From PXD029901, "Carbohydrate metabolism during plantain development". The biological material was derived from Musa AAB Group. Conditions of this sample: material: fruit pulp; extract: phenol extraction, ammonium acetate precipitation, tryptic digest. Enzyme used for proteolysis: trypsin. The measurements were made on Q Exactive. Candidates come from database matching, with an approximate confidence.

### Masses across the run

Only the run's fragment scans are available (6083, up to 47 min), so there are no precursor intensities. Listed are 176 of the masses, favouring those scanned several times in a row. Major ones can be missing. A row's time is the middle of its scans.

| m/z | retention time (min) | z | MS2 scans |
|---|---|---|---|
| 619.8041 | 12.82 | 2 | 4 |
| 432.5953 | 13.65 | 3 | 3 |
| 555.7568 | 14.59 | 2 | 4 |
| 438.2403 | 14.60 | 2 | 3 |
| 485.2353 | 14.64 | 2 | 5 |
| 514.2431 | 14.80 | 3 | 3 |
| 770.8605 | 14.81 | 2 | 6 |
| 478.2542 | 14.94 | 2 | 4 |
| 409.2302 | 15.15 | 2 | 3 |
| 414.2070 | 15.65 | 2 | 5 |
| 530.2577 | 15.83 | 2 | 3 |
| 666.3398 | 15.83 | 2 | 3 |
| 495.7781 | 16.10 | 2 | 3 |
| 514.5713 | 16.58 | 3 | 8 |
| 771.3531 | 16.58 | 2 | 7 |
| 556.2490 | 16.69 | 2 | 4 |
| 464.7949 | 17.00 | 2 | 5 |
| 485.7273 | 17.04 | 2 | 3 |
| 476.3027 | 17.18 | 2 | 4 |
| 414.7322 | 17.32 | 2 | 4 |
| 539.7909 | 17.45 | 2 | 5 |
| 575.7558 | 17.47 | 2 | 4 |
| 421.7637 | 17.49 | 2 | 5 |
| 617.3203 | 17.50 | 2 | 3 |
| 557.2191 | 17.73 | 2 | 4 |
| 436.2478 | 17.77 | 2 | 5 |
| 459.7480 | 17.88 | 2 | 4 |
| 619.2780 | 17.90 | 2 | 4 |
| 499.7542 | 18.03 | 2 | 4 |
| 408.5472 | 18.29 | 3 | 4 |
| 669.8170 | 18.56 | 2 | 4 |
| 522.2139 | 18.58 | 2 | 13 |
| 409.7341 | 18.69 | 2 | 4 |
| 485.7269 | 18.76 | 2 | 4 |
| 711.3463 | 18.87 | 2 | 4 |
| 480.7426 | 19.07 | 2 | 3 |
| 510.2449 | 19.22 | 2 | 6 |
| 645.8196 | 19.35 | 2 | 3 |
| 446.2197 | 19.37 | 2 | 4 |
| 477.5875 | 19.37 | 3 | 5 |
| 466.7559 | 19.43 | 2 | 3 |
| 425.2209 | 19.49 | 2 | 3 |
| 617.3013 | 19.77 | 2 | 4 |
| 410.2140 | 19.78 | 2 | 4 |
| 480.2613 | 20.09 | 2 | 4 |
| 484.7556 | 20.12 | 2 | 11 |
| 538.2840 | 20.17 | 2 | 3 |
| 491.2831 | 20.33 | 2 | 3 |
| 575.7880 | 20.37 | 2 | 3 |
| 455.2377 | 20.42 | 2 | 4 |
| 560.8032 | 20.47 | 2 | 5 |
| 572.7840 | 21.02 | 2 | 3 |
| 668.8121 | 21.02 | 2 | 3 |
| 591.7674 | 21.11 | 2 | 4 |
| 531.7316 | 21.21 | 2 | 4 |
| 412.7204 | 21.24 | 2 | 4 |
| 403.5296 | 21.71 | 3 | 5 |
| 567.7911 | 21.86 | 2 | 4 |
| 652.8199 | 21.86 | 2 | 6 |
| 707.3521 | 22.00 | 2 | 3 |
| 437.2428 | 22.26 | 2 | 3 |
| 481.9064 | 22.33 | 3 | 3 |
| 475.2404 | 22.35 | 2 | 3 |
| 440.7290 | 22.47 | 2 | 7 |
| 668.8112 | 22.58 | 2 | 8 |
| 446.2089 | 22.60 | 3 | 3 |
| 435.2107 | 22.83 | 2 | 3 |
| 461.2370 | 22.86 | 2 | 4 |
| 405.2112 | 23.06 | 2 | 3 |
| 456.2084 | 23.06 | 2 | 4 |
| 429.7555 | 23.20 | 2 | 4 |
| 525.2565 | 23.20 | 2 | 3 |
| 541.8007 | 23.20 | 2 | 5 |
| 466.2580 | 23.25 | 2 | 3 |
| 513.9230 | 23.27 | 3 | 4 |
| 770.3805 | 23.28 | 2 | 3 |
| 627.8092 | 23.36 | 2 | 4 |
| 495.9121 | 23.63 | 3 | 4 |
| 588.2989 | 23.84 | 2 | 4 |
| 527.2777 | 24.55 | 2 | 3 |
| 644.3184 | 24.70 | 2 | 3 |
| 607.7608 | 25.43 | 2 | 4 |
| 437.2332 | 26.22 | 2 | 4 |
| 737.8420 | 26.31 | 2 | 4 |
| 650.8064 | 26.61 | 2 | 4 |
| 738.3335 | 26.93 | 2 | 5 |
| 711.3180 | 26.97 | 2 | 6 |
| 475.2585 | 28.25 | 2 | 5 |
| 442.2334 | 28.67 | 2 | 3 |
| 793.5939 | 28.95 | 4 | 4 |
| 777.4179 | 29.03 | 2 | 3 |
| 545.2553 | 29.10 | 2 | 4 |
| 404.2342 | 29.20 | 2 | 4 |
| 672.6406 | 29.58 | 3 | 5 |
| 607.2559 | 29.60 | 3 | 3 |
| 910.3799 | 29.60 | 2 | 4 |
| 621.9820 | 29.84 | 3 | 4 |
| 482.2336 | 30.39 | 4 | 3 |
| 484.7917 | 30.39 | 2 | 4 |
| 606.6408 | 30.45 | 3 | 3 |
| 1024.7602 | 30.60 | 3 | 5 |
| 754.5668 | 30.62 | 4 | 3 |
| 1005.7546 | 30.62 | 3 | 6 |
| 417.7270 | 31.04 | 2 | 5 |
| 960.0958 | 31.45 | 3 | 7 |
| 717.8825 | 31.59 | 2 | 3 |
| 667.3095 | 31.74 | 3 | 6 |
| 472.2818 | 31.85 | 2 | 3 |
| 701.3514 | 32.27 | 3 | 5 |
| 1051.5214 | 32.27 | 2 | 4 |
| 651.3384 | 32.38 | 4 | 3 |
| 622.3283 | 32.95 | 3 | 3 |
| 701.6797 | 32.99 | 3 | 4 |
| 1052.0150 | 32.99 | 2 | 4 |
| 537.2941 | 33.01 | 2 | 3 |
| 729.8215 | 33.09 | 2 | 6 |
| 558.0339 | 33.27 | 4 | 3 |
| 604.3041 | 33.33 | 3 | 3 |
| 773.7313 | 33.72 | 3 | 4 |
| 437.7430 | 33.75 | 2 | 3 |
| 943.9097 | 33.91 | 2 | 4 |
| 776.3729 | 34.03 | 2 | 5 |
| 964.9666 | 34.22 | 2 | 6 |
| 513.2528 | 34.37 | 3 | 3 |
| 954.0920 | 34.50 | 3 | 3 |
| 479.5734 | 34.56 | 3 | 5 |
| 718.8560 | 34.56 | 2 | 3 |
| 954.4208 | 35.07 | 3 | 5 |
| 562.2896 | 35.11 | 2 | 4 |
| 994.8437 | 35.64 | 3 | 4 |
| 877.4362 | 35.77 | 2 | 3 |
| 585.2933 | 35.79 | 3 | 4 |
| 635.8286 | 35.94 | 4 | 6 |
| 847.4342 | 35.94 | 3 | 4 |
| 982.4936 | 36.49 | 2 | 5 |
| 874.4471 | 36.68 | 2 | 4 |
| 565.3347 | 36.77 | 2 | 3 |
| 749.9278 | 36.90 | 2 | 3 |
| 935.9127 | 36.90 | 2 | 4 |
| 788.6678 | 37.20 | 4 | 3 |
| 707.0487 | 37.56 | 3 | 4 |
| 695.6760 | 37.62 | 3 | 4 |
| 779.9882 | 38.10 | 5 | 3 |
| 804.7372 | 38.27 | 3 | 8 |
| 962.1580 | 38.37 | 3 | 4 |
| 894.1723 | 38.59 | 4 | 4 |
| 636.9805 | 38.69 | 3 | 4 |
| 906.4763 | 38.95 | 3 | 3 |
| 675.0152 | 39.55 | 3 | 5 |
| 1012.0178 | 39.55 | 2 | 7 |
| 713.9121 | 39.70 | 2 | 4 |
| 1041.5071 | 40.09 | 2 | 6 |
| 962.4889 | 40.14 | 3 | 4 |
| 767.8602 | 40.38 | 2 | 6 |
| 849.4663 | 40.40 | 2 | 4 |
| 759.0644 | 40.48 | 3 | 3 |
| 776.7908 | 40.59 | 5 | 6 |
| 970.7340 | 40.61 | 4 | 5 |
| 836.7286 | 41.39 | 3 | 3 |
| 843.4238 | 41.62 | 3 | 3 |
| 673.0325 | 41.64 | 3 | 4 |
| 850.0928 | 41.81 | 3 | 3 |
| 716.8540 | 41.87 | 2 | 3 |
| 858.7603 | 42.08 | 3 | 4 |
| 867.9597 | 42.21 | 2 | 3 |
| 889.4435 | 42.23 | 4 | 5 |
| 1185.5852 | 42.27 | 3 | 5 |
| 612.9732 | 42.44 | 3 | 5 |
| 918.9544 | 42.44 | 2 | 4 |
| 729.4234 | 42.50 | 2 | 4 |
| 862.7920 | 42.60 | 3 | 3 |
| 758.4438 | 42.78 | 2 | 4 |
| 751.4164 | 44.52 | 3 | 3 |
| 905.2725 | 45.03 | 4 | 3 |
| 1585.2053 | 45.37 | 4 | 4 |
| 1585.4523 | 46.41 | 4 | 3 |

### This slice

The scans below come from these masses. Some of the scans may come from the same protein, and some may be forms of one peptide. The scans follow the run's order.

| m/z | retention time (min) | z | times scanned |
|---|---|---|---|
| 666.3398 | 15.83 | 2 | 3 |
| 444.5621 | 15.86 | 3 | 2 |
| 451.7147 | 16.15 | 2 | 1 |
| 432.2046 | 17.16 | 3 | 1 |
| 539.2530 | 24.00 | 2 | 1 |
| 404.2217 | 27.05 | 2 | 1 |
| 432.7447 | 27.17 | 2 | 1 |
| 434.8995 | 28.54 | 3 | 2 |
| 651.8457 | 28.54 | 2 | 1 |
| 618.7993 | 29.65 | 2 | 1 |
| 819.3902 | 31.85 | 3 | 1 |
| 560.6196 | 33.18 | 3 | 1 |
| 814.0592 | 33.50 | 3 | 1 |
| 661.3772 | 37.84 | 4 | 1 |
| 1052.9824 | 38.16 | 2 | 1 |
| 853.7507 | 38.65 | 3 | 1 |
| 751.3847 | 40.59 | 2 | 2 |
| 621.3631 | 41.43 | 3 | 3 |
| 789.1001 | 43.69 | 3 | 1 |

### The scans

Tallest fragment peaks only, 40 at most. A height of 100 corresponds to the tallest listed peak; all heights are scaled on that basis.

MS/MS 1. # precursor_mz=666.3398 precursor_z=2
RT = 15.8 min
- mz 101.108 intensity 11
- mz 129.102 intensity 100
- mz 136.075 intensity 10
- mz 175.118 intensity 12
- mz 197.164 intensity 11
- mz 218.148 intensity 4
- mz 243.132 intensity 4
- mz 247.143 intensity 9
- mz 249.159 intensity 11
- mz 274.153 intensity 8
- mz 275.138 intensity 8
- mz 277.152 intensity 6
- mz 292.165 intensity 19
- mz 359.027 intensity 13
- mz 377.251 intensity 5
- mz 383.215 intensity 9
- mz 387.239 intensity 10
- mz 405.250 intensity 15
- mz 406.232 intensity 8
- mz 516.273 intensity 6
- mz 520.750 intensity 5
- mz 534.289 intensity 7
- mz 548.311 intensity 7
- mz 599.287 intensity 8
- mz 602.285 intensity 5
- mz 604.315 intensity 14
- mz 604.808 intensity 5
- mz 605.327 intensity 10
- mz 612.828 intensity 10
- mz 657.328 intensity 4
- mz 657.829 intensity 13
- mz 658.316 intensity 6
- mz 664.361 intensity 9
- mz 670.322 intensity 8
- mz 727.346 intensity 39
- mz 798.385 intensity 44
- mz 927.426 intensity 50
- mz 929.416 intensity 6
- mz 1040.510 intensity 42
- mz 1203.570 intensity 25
Sequence: KYIEAGASEHAR
Match confidence: confident, 99%
Source protein: H(+)-exporting diphosphatase (GSMUA_32070.1, A0A804JYJ2, Musa acuminata)
Identified fragments: y9 (927.43) | y8 (798.39) | y10 (1040.51) | y7 (727.35) | y11 (1203.57) | b2 (292.17) | b3 (405.25) | precursor-NH3^2 (657.83) | y1 (175.12) | a1 (101.11) | YI-CO internal (249.16) | b3-H2O (387.24) | b5 (605.33) | Imm-Y (136.08) | y3 (383.22) | y6 (670.32) | b2-H2O (274.15) | y5 (599.29) | b2-NH3 (275.14) | b4 (534.29) | b4-H2O (516.27) | YI internal (277.15) | a3 (377.25) | y11^2 (602.29) | precursor-H2O^2 (657.33) | IE internal (243.13)

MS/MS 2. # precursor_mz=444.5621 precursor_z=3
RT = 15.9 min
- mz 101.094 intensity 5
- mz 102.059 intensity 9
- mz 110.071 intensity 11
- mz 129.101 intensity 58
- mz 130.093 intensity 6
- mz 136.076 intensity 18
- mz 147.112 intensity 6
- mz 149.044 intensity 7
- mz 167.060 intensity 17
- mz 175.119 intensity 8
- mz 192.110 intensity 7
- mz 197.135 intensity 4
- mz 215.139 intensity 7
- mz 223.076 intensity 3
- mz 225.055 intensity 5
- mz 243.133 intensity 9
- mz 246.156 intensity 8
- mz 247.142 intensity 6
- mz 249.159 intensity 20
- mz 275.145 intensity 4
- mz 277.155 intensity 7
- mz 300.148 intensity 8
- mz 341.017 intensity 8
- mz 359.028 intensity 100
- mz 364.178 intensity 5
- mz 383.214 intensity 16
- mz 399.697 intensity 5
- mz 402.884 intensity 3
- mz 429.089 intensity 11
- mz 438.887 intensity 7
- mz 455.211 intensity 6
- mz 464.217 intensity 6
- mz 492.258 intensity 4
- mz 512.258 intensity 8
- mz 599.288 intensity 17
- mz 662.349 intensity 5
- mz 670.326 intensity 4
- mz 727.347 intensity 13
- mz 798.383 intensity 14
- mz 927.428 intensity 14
Same neutral mass as scan 1, in a different charge state and at about the same time. The peaks in common include scan 1's y1, y3, y5, y6, y7, y8 and y9.
Sequence: KYIEAGASEHAR
Match confidence: confident, 99%
Source protein: H(+)-exporting diphosphatase (GSMUA_32070.1, A0A804JYJ2, Musa acuminata)
Identified fragments: Imm-Y (136.08) | y5 (599.29) | y3 (383.21) | y9 (927.43) | y8 (798.38) | y7 (727.35) | Imm-H (110.07) | y1 (175.12) | y4 (512.26) | y2 (246.16) | y5^2 (300.15) | precursor-NH3^3 (438.89) | y3^2 (192.11) | y9-H2O^2 (455.21) | y9^2 (464.22) | y8^2 (399.70) | y7^2 (364.18) | b6 (662.35) | y6 (670.33)

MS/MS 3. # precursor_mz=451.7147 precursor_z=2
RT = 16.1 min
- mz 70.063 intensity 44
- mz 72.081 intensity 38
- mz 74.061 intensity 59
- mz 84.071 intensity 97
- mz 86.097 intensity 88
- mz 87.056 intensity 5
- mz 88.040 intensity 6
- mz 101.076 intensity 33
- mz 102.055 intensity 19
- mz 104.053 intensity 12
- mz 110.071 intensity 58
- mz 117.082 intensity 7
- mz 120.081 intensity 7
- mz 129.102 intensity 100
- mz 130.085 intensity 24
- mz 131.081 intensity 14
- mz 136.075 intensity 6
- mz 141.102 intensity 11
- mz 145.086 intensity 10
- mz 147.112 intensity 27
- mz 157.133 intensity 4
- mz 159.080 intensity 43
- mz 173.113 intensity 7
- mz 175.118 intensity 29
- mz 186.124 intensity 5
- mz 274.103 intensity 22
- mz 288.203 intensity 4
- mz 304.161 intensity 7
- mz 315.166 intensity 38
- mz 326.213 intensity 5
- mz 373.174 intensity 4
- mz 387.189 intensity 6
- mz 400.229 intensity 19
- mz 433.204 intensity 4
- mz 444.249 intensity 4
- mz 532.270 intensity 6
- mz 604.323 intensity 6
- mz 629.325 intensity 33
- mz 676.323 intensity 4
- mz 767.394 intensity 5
Sequence: TGDPVEER
Match confidence: confident, 99%
Source protein: (wild Malaysian banana) hypothetical protein (GSMUA_45200.1, A0A8D7AXI1, Musa acuminata)
Identified fragments: a1 (74.06) | Imm-P (70.06) | y5^2 (315.17) | Imm-V (72.08) | y5 (629.33) | y1 (175.12) | b3 (274.10) | Imm-E (102.06) | a2 (131.08) | y2 (304.16) | Imm-D (88.04) | y4 (532.27) | y3 (433.20)

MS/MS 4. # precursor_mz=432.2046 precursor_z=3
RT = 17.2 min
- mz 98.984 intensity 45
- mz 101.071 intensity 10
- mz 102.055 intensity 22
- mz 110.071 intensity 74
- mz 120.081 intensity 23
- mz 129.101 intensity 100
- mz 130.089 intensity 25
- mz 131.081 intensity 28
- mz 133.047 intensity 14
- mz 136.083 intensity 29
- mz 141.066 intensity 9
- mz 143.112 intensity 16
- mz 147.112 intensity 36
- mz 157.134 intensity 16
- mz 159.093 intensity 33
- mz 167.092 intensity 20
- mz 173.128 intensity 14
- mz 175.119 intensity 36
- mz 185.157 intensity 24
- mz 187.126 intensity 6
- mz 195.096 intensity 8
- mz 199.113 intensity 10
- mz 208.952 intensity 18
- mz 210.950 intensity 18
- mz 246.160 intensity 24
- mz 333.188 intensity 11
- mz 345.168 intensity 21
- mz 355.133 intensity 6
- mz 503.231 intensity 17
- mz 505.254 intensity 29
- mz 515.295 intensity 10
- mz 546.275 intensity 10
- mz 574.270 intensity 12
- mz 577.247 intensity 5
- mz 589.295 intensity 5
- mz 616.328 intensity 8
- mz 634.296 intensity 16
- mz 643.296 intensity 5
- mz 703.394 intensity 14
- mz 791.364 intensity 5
Sequence: RTMNASEC[Carbamidomethyl]VAR
Match confidence: confident, 99%
Source protein: (wild Malaysian banana) hypothetical protein (GSMUA_45200.1, A0A8D7AXI1, Musa acuminata)
Identified fragments: y1 (175.12) | y4 (505.25) | y2 (246.16) | Imm-E (102.06) | b4 (503.23) | y5 (634.30) | b5 (574.27) | b6-H2O (643.30)

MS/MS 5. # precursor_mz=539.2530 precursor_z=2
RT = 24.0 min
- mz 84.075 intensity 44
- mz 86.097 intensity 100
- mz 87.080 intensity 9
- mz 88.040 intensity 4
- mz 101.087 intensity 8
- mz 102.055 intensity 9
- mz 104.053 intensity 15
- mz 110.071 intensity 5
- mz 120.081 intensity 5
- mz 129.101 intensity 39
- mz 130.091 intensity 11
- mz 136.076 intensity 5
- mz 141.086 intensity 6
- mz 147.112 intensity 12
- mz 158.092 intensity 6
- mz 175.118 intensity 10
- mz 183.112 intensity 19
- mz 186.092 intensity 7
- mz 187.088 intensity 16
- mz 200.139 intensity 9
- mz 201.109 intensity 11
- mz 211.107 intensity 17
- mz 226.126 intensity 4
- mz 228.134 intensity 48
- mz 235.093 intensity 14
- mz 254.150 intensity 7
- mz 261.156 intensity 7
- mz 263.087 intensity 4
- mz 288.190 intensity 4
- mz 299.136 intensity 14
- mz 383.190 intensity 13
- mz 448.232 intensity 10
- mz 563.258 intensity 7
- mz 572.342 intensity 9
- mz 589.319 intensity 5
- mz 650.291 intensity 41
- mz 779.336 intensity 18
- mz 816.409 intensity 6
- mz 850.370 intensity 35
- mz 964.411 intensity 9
Sequence: LNAESDC[Carbamidomethyl]LR
Match confidence: confident, 99%
Source protein: (wild Malaysian banana) hypothetical protein (GSMUA_67980.1, A0A804I289, Musa acuminata)
Identified fragments: Imm-L/I (86.10) | b2 (228.13) | y5 (650.29) | y7 (850.37) | y6 (779.34) | b2-NH3 (211.11) | y1 (175.12) | y3 (448.23) | Imm-E (102.06) | y8 (964.41) | a2 (200.14) | y4 (563.26) | y1-NH3 (158.09) | Imm-D (88.04)

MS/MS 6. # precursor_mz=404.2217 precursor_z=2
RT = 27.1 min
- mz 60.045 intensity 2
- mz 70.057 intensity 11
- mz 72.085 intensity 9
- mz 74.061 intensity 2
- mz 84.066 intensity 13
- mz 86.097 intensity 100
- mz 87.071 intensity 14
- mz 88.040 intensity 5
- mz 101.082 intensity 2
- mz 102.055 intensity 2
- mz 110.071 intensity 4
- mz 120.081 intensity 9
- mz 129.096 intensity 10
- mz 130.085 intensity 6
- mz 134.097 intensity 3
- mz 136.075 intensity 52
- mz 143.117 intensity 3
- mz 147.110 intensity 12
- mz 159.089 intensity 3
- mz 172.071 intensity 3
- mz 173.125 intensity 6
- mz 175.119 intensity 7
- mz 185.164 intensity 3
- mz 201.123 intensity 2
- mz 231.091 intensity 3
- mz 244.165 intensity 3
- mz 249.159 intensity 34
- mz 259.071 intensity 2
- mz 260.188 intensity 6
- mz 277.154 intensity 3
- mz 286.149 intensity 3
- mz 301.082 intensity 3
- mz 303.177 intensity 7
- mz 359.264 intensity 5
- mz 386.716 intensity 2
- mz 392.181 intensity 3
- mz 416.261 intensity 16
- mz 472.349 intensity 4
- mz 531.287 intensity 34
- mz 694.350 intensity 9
Sequence: LYDLGAR
Match confidence: confident, 99%
Source protein: (wild Malaysian banana) hypothetical protein (GSMUA_67980.1, A0A804I289, Musa acuminata)
Identified fragments: Imm-L/I (86.10) | Imm-Y (136.08) | y5 (531.29) | a2 (249.16) | y4 (416.26) | y6 (694.35) | y1 (175.12) | y3 (303.18) | Imm-D (88.04) | b2 (277.15) | y3-NH3 (286.15) | b3 (392.18)

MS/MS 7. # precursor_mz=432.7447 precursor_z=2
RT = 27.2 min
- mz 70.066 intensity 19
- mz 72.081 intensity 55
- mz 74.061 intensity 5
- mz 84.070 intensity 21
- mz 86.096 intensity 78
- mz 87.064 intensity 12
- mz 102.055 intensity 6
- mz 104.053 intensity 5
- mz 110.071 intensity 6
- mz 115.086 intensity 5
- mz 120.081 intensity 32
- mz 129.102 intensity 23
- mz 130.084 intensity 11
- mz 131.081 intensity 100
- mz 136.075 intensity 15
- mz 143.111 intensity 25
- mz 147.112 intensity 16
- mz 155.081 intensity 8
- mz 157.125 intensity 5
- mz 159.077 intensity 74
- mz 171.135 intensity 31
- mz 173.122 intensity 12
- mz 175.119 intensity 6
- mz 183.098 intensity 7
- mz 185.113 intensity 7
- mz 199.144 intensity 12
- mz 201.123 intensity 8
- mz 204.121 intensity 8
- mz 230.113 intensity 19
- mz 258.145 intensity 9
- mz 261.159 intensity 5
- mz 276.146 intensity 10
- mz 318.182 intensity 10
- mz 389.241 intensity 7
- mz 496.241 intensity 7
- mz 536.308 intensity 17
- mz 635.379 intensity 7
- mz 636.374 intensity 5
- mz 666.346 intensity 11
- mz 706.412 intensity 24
Sequence: SAAVFLEK
Match confidence: confident, 99%
Source protein: (wild Malaysian banana) hypothetical protein (GSMUA_67980.1, A0A804I289, Musa acuminata)
Identified fragments: a2 (131.08) | Imm-L/I (86.10) | b2 (159.08) | Imm-V (72.08) | Imm-F (120.08) | y6 (706.41) | y1-H2O (129.10) | b3 (230.11) | y4 (536.31) | y1 (147.11) | y1-NH3 (130.08) | AVF internal (318.18) | y2-H2O (258.15) | y3 (389.24) | y5 (635.38) | Imm-E (102.06) | FL internal (261.16)

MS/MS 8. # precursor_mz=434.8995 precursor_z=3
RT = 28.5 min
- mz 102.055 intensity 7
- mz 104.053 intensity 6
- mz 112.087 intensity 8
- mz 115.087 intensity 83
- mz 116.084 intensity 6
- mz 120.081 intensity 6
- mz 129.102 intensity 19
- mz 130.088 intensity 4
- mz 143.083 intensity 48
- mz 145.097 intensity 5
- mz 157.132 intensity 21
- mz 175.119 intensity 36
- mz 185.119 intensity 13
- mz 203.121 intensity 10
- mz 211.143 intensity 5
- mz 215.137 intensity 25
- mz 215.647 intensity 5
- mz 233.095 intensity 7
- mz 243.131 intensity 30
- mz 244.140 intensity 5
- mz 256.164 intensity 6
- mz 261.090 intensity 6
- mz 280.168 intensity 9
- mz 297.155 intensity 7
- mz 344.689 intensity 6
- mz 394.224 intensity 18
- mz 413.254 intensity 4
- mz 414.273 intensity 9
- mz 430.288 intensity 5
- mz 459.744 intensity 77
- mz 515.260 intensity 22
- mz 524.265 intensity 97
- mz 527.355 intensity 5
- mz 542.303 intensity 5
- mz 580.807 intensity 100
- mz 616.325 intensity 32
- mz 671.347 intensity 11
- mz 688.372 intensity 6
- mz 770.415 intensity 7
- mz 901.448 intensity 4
Sequence: AALEMVEEVRR
Match confidence: confident, 99%
Source protein: H(+)-exporting diphosphatase (GSMUA_32070.1, A0A804JYJ2, Musa acuminata)
Identified fragments: y9^2 (580.81) | y8^2 (524.27) | a2 (115.09) | y7^2 (459.74) | b2 (143.08) | y1 (175.12) | y10^2 (616.33) | LE internal (243.13) | LE-CO internal (215.14) | y8-H2O^2 (515.26) | y6^2 (394.22) | y5-NH3 (671.35) | y4^2 (280.17) | Imm-R-NH3 (112.09) | EM-CO internal (233.10) | y6-NH3 (770.42) | Imm-E (102.06) | EM internal (261.09) | Imm-M (104.05) | b3 (256.16) | y5 (688.37) | y5^2 (344.69) | y4-NH3 (542.30) | y3^2 (215.65) | y3 (430.29) | y7-NH3 (901.45)

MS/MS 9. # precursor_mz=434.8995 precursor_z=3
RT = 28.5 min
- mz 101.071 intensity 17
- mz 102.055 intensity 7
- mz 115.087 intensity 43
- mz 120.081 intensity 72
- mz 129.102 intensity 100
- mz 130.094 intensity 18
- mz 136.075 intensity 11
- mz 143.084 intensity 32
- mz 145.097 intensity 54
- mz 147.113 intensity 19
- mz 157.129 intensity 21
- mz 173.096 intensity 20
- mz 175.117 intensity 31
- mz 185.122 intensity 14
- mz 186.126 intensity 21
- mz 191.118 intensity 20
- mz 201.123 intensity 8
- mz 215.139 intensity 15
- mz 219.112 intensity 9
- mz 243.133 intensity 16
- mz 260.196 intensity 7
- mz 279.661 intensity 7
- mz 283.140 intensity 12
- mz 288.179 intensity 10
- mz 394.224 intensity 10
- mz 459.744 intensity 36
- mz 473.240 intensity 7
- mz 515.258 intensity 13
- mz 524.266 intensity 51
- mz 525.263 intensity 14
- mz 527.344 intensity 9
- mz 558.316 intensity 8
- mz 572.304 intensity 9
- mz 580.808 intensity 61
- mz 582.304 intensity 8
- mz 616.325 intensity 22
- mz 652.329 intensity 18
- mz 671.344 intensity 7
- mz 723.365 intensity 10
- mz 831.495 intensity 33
The same precursor as scan 8 and at about the same time. Recurring here: scan 8's b2, y1, y6^2, y7^2, y8^2, y9^2 and y10^2.
Sequence: AALEMVEEVRR
Match confidence: confident, 99%
Source protein: H(+)-exporting diphosphatase (GSMUA_32070.1, A0A804JYJ2, Musa acuminata)
Identified fragments: y9^2 (580.81) | y8^2 (524.27) | a2 (115.09) | y7^2 (459.74) | b2 (143.08) | y1 (175.12) | y10^2 (616.33) | y8-H2O^2 (515.26) | y6^2 (394.22) | Imm-E (102.06) | y5-NH3 (671.34) | LEMV internal (473.24)

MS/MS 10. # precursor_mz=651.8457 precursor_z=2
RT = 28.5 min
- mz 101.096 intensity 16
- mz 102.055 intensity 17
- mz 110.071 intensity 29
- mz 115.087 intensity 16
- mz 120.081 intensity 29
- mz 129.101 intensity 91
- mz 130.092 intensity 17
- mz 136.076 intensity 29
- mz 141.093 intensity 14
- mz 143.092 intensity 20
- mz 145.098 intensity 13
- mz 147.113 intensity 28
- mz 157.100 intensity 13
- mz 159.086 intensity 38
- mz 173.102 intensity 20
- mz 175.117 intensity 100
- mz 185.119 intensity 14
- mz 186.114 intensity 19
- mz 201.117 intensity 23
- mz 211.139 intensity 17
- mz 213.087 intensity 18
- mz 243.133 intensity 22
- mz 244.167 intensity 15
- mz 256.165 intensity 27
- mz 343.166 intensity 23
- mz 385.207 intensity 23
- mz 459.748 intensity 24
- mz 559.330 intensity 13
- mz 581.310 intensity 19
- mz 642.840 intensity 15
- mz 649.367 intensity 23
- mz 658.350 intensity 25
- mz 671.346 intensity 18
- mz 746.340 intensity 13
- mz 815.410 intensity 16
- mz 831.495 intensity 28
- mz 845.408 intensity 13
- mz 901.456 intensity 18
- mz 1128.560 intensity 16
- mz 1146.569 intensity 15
Same neutral mass as scan 8, at another charge and at about the same time. Recurring here: scan 8's b3, y1 and y7^2.
Sequence: AALEMVEEVRR
Match confidence: probable, 90%
Source protein: H(+)-exporting diphosphatase (GSMUA_32070.1, A0A804JYJ2, Musa acuminata)
Identified fragments: y1 (175.12) | b3 (256.17) | y7^2 (459.75) | b4 (385.21) | y7-NH3 (901.46) | y5-NH3 (671.35) | Imm-E (102.06) | a2 (115.09) | b10 (1128.56) | precursor-H2O^2 (642.84) | y4 (559.33)

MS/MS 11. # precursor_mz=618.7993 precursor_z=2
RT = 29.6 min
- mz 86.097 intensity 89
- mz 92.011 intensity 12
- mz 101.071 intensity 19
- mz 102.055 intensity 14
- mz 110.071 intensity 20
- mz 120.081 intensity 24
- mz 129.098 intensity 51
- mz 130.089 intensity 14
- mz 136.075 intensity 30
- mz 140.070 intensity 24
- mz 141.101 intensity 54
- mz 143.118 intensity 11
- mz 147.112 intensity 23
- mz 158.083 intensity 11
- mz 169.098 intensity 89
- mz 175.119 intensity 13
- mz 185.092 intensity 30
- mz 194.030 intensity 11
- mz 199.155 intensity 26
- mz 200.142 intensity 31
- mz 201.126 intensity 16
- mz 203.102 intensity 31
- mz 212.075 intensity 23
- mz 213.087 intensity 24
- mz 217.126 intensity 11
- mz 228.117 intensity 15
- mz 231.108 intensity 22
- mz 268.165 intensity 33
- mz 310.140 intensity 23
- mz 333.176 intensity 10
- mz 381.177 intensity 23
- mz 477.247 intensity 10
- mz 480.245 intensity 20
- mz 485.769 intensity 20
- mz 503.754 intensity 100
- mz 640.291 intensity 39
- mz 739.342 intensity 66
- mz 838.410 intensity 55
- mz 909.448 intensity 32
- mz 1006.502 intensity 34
Sequence: ETPAVVC[Carbamidomethyl]FGEK
Match confidence: confident, 99%
Source protein: (wild Malaysian banana) hypothetical protein (GSMUA_45200.1, A0A8D7AXI1, Musa acuminata)
Identified fragments: y9^2 (503.75) | y6 (739.34) | y7 (838.41) | y9 (1006.50) | PAV internal (268.17) | y8 (909.45) | a2 (203.10) | Imm-F (120.08) | b2-H2O (213.09) | y1 (147.11) | b4-H2O (381.18) | b3-H2O (310.14) | y4 (480.25) | a1 (102.06) | y3 (333.18)

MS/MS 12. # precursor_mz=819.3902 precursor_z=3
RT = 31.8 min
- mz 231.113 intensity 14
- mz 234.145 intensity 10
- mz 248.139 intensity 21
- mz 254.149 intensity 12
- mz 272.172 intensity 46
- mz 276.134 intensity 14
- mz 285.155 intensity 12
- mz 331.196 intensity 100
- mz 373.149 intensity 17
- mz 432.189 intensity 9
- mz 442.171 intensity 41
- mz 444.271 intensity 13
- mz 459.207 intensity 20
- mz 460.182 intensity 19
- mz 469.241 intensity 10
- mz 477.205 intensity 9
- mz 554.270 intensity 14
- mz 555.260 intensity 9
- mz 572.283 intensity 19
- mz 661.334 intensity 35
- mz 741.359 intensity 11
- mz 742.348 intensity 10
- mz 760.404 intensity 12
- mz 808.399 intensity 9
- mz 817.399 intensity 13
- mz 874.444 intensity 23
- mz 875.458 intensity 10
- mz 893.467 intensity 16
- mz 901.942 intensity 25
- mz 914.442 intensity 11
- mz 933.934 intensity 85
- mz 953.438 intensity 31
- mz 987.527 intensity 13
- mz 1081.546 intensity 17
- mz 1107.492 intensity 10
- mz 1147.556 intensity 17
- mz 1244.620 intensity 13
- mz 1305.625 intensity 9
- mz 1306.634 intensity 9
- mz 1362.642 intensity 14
Sequence: QFNSIPGIM[Oxidation]EGNAKPDYATC[Carbamidomethyl]VK
Match confidence: possible, 40%
Also possible: QFNSIPGLM[Oxidation]EGNAKPDYATC[Carbamidomethyl]VK (possible, 40%); QFNSIP[Oxidation]GIMEGNAKPDYATC[Carbamidomethyl]VK (unlikely, 5%)
Source protein: a variant or close relative of H(+)-exporting diphosphatase (GSMUA_32070.1, A0A804JYJ2, Musa acuminata)
Identified fragments, taking the likeliest candidate: y17^2 (933.93) | y8 (953.44) | y17-CH4SO^2 (901.94) | a2 (248.14) | b4-H2O (459.21) | b4-NH3 (460.18) | b5-H2O (572.28) | y9 (1081.55) | b3-NH3 (373.15) | b2 (276.13) | y6 (741.36) | b4 (477.21) | y12-NH3 (1306.63) | y12-H2O (1305.63) | ATC[Carbamidomethyl]V internal (432.19)

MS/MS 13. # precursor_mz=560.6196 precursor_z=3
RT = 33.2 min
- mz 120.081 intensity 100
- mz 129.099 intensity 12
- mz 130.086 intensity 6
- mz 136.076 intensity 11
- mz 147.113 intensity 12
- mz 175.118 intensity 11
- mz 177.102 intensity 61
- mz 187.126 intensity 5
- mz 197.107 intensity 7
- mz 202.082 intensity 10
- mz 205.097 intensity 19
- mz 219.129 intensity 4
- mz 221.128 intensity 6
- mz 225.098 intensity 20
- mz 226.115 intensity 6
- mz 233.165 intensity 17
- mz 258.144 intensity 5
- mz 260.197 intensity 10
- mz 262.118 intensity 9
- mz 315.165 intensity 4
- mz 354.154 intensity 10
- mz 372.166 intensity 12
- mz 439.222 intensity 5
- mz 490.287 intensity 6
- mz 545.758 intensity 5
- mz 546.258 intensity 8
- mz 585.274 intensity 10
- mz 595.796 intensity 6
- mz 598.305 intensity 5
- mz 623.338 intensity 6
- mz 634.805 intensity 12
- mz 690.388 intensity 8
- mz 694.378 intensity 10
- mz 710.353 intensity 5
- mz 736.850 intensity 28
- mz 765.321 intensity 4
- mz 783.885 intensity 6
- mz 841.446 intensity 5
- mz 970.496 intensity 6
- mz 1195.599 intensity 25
Sequence: IFSHPQEFGFTELK
Match confidence: confident, 99%
Source protein: (wild Malaysian banana) hypothetical protein (GSMUA_67980.1, A0A804I289, Musa acuminata)
Identified fragments: Imm-F (120.08) | FG-CO internal (177.10) | y10 (1195.60) | SH internal (225.10) | FG internal (205.10) | a2 (233.17) | y1 (147.11) | FSH internal (372.17) | y6 (694.38) | y2 (260.20) | FSH-H2O internal (354.15) | y13^2 (783.89) | y8 (970.50) | y4 (490.29) | y1-NH3 (130.09) | y10^2 (598.31) | y7 (841.45)

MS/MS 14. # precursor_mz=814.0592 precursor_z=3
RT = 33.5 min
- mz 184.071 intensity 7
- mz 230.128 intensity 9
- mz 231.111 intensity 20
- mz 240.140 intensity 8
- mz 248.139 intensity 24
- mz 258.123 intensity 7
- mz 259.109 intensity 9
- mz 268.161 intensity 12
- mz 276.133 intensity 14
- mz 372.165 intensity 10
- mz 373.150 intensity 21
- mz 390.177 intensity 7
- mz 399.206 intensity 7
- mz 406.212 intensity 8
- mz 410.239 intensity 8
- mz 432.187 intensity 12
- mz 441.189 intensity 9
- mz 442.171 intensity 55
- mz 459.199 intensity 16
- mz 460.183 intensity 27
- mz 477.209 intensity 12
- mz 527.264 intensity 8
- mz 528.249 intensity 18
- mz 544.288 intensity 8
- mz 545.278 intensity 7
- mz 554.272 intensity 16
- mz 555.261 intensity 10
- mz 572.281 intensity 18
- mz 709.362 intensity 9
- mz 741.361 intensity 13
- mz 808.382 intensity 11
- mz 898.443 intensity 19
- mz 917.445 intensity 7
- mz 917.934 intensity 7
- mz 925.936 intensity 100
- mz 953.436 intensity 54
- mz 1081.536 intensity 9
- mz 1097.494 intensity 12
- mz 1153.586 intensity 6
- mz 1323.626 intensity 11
Sequence: QFNSIPGIMEGNAKPDYATC[Carbamidomethyl]VK
Match confidence: possible, 45%
Also possible: QFNSIPGLMEGNAKPDYATC[Carbamidomethyl]VK (possible, 45%)
Source protein: a variant or close relative of H(+)-exporting diphosphatase (GSMUA_32070.1, A0A804JYJ2, Musa acuminata)
Identified fragments, taking the likeliest candidate: y17^2 (925.94) | y8 (953.44) | b4-NH3 (460.18) | a2 (248.14) | b3-NH3 (373.15) | b5-H2O (572.28) | PGIME internal (528.25) | b4-H2O (459.20) | b2 (276.13) | y6 (741.36) | b4 (477.21) | y12 (1323.63) | precursor-NH3^3 (808.38) | b3-H2O (372.17) | b2-NH3 (259.11) | y9 (1081.54) | y3 (406.21) | PGIM internal (399.21) | b2-H2O (258.12) | b3 (390.18)

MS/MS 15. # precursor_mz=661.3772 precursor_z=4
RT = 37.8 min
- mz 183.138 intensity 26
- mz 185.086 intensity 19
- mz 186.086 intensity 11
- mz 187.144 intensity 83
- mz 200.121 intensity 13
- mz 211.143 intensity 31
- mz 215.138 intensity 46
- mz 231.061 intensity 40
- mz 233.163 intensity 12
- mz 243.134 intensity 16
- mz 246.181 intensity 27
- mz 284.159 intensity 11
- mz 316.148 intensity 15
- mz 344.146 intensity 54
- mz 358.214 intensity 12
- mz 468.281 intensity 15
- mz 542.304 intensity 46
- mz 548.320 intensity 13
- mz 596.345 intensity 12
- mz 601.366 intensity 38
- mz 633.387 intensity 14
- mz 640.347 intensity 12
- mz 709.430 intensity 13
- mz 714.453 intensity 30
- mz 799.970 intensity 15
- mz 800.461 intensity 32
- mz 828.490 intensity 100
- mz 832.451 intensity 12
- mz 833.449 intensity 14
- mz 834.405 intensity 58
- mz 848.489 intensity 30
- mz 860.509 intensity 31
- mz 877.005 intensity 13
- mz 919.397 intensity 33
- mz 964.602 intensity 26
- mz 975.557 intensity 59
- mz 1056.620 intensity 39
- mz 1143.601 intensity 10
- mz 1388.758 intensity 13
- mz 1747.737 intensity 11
Sequence: TIAQLSLYGPPLFANPVNIHHLVK
Match confidence: probable, 90%
Source protein: (wild Malaysian banana) hypothetical protein (GSMUA_67980.1, A0A804I289, Musa acuminata)
Identified fragments: a2 (187.14) | b2 (215.14) | y9 (1056.62) | y7 (860.51) | y15^2 (848.49) | y2 (246.18) | y14^2 (799.97) | y5 (633.39) | b7-H2O (709.43) | y16^2 (877.01) | y12 (1388.76) | PLF internal (358.21) | PPLFAN internal (640.35) | b6-H2O (596.35)
Apparently also in the isolation window: DDLFNINAGIVK [z=2] - b2 (231.06) | b3 (344.15) | y6 (601.37) | y7 (714.45) | y8 (828.49) | y9 (975.56)

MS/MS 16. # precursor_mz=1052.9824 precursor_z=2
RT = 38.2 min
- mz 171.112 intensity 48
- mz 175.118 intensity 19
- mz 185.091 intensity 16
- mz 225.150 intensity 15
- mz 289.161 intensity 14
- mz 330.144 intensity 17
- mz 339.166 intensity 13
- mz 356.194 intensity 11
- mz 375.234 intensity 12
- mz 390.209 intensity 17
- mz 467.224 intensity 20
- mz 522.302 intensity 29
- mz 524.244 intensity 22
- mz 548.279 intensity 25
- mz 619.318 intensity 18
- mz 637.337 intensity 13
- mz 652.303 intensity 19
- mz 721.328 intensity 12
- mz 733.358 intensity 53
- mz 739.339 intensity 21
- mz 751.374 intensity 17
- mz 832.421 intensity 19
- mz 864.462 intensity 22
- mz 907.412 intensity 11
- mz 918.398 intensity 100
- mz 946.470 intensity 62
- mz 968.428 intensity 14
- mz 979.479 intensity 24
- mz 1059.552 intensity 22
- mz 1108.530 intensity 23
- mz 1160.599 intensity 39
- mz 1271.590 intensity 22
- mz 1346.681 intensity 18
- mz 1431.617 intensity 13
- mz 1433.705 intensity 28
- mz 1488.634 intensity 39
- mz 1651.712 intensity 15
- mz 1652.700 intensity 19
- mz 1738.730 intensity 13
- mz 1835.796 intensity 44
Sequence: VAVPSYGC[Carbamidomethyl]YEDLNDFSLR
Match confidence: confident, 99%
Source protein: (wild Malaysian banana) hypothetical protein (GSMUA_67980.1, A0A804I289, Musa acuminata)
Identified fragments: y15^2 (918.40) | y6-H2O (733.36) | b2 (171.11) | y15 (1835.80) | y12 (1488.63) | y4 (522.30) | y8 (979.48) | y9 (1108.53) | y10 (1271.59) | y7 (864.46) | y1 (175.12) | y5-H2O (619.32) | y6 (751.37) | PS internal (185.09) | y13 (1651.71) | y5 (637.34) | y11 (1431.62) | y14 (1738.73) | y3 (375.23)
Apparently also in the isolation window: QLNQGQSWTINVNAGTTGGR [z=2] - y3 (289.16) | b3 (356.19) | y4 (390.21) | y6 (548.28) | y9 (832.42) | y10 (946.47) | y11 (1059.55) | y12 (1160.60) | y13 (1346.68) | y14 (1433.71)

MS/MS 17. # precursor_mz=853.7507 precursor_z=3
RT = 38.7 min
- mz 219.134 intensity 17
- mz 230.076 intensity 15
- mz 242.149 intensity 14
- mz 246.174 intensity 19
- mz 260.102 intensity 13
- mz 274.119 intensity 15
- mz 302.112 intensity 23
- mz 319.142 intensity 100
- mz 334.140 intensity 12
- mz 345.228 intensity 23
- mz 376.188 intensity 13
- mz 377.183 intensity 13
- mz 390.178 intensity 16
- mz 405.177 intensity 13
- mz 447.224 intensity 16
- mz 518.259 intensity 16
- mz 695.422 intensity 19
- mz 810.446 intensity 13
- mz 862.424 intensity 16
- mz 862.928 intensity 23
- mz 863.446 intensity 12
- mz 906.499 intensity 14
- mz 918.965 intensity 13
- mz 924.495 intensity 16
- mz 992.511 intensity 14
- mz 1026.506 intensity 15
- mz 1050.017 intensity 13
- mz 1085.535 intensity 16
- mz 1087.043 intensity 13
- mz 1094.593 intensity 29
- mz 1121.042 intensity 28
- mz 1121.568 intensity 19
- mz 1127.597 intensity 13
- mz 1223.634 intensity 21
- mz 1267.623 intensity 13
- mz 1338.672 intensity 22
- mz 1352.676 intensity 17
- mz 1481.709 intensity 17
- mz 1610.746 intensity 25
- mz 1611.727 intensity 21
Sequence: NGFAADFLIEEEEGLNDHNVVVK
Match confidence: confident, 99%
Source protein: H(+)-exporting diphosphatase (GSMUA_32070.1, A0A804JYJ2, Musa acuminata)
Identified fragments: b3 (319.14) | y10 (1094.59) | y20^2 (1121.04) | y14 (1610.75) | b3-NH3 (302.11) | y15^2 iso1 (862.93) | y11 (1223.63) | y6 (695.42) | y12 (1352.68) | y13 (1481.71) | y15^2 (862.42) | y8 (924.50) | ADFL internal (447.22) | b4 (390.18) | y19^2 (1085.54) | ND internal (230.08) | y17^2 (992.51) | y18^2 (1050.02) | DFL internal (376.19) | FAAD internal (405.18) | y16^2 (918.97) | y7 (810.45) | ADF internal (334.14)

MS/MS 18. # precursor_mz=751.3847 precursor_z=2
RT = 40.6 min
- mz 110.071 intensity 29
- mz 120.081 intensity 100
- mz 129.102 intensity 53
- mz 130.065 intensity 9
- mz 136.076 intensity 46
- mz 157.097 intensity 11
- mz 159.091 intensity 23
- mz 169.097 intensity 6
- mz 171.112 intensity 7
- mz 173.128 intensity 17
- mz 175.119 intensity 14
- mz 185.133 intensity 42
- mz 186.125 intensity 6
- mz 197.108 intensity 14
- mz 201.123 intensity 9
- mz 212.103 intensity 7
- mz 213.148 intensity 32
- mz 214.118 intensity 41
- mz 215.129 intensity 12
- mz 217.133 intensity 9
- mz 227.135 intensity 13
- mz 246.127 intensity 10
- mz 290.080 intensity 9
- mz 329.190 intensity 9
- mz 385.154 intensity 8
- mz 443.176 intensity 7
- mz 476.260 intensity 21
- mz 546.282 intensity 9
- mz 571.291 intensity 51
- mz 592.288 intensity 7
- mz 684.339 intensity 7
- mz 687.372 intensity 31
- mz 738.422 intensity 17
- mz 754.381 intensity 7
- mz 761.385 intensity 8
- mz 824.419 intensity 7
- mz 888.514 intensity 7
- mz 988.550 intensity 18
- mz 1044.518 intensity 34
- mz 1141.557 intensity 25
Sequence: VNFPPWGIDFPGR
Match confidence: confident, 99%
Source protein: (wild Malaysian banana) hypothetical protein (GSMUA_67980.1, A0A804I289, Musa acuminata)
Identified fragments: Imm-F (120.08) | y10^2 (571.29) | b2 (214.12) | y9 (1044.52) | y10 (1141.56) | Imm-W (159.09) | y4 (476.26) | y1 (175.12) | y3 (329.19) | y7 (761.39) | GI internal (171.11) | a2 (186.13)

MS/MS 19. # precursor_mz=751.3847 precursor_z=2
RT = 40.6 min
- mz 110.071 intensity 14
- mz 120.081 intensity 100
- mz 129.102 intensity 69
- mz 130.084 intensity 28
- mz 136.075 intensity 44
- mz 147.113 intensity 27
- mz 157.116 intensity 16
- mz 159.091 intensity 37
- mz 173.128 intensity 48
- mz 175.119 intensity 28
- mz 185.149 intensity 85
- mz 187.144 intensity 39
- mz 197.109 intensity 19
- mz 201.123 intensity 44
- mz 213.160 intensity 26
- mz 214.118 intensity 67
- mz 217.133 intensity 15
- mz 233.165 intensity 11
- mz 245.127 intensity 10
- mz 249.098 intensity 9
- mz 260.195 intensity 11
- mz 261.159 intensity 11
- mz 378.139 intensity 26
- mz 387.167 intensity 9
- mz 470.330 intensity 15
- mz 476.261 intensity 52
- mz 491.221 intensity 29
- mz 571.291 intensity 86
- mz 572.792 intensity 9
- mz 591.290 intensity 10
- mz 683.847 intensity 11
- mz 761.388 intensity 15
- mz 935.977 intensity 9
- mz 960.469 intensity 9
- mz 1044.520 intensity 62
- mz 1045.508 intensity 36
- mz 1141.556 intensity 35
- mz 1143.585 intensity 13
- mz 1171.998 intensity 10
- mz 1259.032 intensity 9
Same precursor as scan 18 and at about the same time. Recurring here: that scan's b2, y1, y4, y7, y9, y10 and y10^2.
Sequence: VNFPPWGIDFPGR
Match confidence: confident, 99%
Source protein: (wild Malaysian banana) hypothetical protein (GSMUA_67980.1, A0A804I289, Musa acuminata)
Identified fragments: Imm-F (120.08) | y10^2 (571.29) | b2 (214.12) | y9 (1044.52) | y4 (476.26) | Imm-W (159.09) | y10 (1141.56) | y1 (175.12) | y7 (761.39) | FP-CO internal (217.13) | FP internal (245.13) | y5 (591.29)

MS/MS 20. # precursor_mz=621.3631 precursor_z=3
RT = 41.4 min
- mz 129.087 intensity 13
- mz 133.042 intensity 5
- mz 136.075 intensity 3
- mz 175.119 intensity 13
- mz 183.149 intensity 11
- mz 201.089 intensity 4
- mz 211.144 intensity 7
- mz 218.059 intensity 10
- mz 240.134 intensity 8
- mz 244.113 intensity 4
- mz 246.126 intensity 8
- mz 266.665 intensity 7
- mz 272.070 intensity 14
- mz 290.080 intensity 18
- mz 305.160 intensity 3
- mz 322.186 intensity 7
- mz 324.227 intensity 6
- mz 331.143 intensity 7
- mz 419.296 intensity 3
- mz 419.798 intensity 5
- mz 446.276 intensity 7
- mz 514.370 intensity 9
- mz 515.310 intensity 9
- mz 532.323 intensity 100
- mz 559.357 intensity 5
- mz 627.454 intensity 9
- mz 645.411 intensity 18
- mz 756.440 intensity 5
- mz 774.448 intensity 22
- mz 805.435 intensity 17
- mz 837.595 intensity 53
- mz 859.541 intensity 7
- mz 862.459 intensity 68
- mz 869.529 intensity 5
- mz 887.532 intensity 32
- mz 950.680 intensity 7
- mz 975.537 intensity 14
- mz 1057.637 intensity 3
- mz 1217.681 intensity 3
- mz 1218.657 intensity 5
Sequence: KFAVLGTGLLGC[Carbamidomethyl]IPIFR
Match confidence: confident, 99%
Source protein: (wild Malaysian banana) hypothetical protein (GSMUA_67980.1, A0A804I289, Musa acuminata)
Identified fragments: y4 (532.32) | y7 (862.46) | b9 (887.53) | b8 (774.45) | y5 (645.41) | y6 (805.44) | y8 (975.54) | y1 (175.12) | IP-CO internal (183.15) | GC[Carbamidomethyl] internal (218.06) | LGC[Carbamidomethyl] internal (331.14) | y2 (322.19) | IP internal (211.14) | y4^2 (266.67) | b4 (446.28) | a9 (859.54) | IPI internal (324.23) | Imm-C(cam) (133.04) | b9-H2O (869.53) | b5 (559.36) | b8-H2O (756.44) | b11 (1057.64) | y2-NH3 (305.16)

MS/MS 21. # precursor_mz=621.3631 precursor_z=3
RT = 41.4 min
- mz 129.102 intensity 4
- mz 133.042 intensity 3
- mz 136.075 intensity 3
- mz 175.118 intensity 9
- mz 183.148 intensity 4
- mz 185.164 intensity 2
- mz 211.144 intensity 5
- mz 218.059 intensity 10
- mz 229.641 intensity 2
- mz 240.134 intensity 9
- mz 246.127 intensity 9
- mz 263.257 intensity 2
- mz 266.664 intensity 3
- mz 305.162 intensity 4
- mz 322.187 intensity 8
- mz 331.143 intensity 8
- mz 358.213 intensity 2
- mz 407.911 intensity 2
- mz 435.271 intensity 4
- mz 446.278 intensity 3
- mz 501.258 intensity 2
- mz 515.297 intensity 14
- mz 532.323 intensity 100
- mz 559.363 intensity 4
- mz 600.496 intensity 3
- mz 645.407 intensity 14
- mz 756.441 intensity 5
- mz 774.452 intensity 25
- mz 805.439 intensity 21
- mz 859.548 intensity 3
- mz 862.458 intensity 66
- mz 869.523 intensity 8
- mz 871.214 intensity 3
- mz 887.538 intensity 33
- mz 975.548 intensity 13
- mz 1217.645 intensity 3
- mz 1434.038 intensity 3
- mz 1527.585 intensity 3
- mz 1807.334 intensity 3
The same precursor as scan 20 and at about the same time. The peaks in common include scan 20's y1, y2, y4, y4^2, y5, y6, y7 and y8.
Sequence: KFAVLGTGLLGC[Carbamidomethyl]IPIFR
Match confidence: confident, 99%
Source protein: (wild Malaysian banana) hypothetical protein (GSMUA_67980.1, A0A804I289, Musa acuminata)
Identified fragments: y4 (532.32) | y7 (862.46) | b9 (887.54) | b8 (774.45) | y6 (805.44) | y5 (645.41) | y4-NH3 (515.30) | y8 (975.55) | GC[Carbamidomethyl] internal (218.06) | y1 (175.12) | y2 (322.19) | LGC[Carbamidomethyl] internal (331.14) | b9-H2O (869.52) | b8-H2O (756.44) | IP internal (211.14) | y3 (435.27) | IP-CO internal (183.15) | y2-NH3 (305.16) | b5 (559.36) | y4^2 (266.66) | b4 (446.28) | Imm-C(cam) (133.04) | PIF internal (358.21)

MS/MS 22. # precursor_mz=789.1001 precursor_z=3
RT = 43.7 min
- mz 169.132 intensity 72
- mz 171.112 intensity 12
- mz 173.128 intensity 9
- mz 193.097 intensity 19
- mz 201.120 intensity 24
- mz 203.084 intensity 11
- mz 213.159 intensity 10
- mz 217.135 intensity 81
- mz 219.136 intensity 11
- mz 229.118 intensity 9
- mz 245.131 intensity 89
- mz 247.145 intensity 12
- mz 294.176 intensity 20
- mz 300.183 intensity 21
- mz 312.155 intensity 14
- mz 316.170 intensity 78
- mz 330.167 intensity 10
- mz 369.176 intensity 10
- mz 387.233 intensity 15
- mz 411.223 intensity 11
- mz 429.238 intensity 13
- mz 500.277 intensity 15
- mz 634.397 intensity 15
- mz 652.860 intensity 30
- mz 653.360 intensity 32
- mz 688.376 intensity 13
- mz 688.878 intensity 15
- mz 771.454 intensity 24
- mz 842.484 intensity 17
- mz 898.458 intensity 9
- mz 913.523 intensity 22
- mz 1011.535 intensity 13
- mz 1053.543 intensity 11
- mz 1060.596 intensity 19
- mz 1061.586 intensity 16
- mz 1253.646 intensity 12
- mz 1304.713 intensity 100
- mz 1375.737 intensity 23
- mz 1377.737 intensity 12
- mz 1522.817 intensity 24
Sequence: LMAVESLVFAPFFAAHGGLLFK
Match confidence: confident, 99%
Source protein: H(+)-exporting diphosphatase (GSMUA_32070.1, A0A804JYJ2, Musa acuminata)
Identified fragments: y12 (1304.71) | b2 (245.13) | a2 (217.14) | b3 (316.17) | y12^2 iso1 (653.36) | y12^2 (652.86) | y14 (1522.82) | y7 (771.45) | y13 (1375.74) | y9 (913.52) | y2 (294.18) | y10 (1060.60) | y8 (842.48) | b10 (1061.59) | y13^2 iso1 (688.88) | y6 (634.40) | ESL-H2O internal (312.16) | y13^2 (688.38) | VF internal (247.15) | AV internal (171.11) | MA internal (203.08) | ESL internal (330.17) | LV internal (213.16) | VE internal (229.12)

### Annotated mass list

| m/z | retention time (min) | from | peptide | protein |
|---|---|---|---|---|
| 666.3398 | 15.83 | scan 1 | KYIEAGASEHAR | H(+)-exporting diphosphatase (A0A804JYJ2) |
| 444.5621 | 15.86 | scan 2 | KYIEAGASEHAR | H(+)-exporting diphosphatase (A0A804JYJ2) |
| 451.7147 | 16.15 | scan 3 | TGDPVEER | (wild Malaysian banana) hypothetical protein (A0A8D7AXI1) |
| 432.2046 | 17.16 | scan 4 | RTMNASEC[Carbamidomethyl]VAR | (wild Malaysian banana) hypothetical protein (A0A8D7AXI1) |
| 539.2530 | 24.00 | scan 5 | LNAESDC[Carbamidomethyl]LR | (wild Malaysian banana) hypothetical protein (A0A804I289) |
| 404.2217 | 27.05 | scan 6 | LYDLGAR | (wild Malaysian banana) hypothetical protein (A0A804I289) |
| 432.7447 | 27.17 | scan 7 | SAAVFLEK | (wild Malaysian banana) hypothetical protein (A0A804I289) |
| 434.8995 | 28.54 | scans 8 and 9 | AALEMVEEVRR | H(+)-exporting diphosphatase (A0A804JYJ2) |
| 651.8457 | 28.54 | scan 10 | AALEMVEEVRR | H(+)-exporting diphosphatase (A0A804JYJ2) |
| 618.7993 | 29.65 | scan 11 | ETPAVVC[Carbamidomethyl]FGEK | (wild Malaysian banana) hypothetical protein (A0A8D7AXI1) |
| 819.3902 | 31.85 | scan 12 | QFNSIPGIM[Oxidation]EGNAKPDYATC[Carbamidomethyl]VK (site uncertain) | a variant or close relative of H(+)-exporting diphosphatase (A0A804JYJ2) |
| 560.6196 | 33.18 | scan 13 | IFSHPQEFGFTELK | (wild Malaysian banana) hypothetical protein (A0A804I289) |
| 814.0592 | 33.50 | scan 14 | QFNSIPGIMEGNAKPDYATC[Carbamidomethyl]VK (I or L uncertain) | a variant or close relative of H(+)-exporting diphosphatase (A0A804JYJ2) |
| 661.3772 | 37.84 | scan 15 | TIAQLSLYGPPLFANPVNIHHLVK | (wild Malaysian banana) hypothetical protein (A0A804I289) |
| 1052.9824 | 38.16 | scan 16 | VAVPSYGC[Carbamidomethyl]YEDLNDFSLR | (wild Malaysian banana) hypothetical protein (A0A804I289) |
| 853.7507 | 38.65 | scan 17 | NGFAADFLIEEEEGLNDHNVVVK | H(+)-exporting diphosphatase (A0A804JYJ2) |
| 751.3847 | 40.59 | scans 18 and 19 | VNFPPWGIDFPGR | (wild Malaysian banana) hypothetical protein (A0A804I289) |
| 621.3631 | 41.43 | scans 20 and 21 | KFAVLGTGLLGC[Carbamidomethyl]IPIFR | (wild Malaysian banana) hypothetical protein (A0A804I289) |
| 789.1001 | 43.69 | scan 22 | LMAVESLVFAPFFAAHGGLLFK | H(+)-exporting diphosphatase (A0A804JYJ2) |

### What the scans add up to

- Scans 1, 2, 8, 9, 10, 12, 14, 17 and 22: 5 peptides of H(+)-exporting diphosphatase (GSMUA_32070.1, A0A804JYJ2, Musa acuminata) or of its close relatives.
- Scans 3, 4 and 11: 3 peptides of (wild Malaysian banana) hypothetical protein (GSMUA_45200.1, A0A8D7AXI1, Musa acuminata). These scans cover residues 34-44, 361-371 and 696-703 of its 853 residues.
- Scans 5, 6, 7, 13, 15, 16, 18, 19, 20 and 21: 8 peptides of (wild Malaysian banana) hypothetical protein (GSMUA_67980.1, A0A804I289, Musa acuminata). These scans cover residues 53-65, 149-156, 201-242, 275-288, 297-305 and 331-354 of its 355 residues.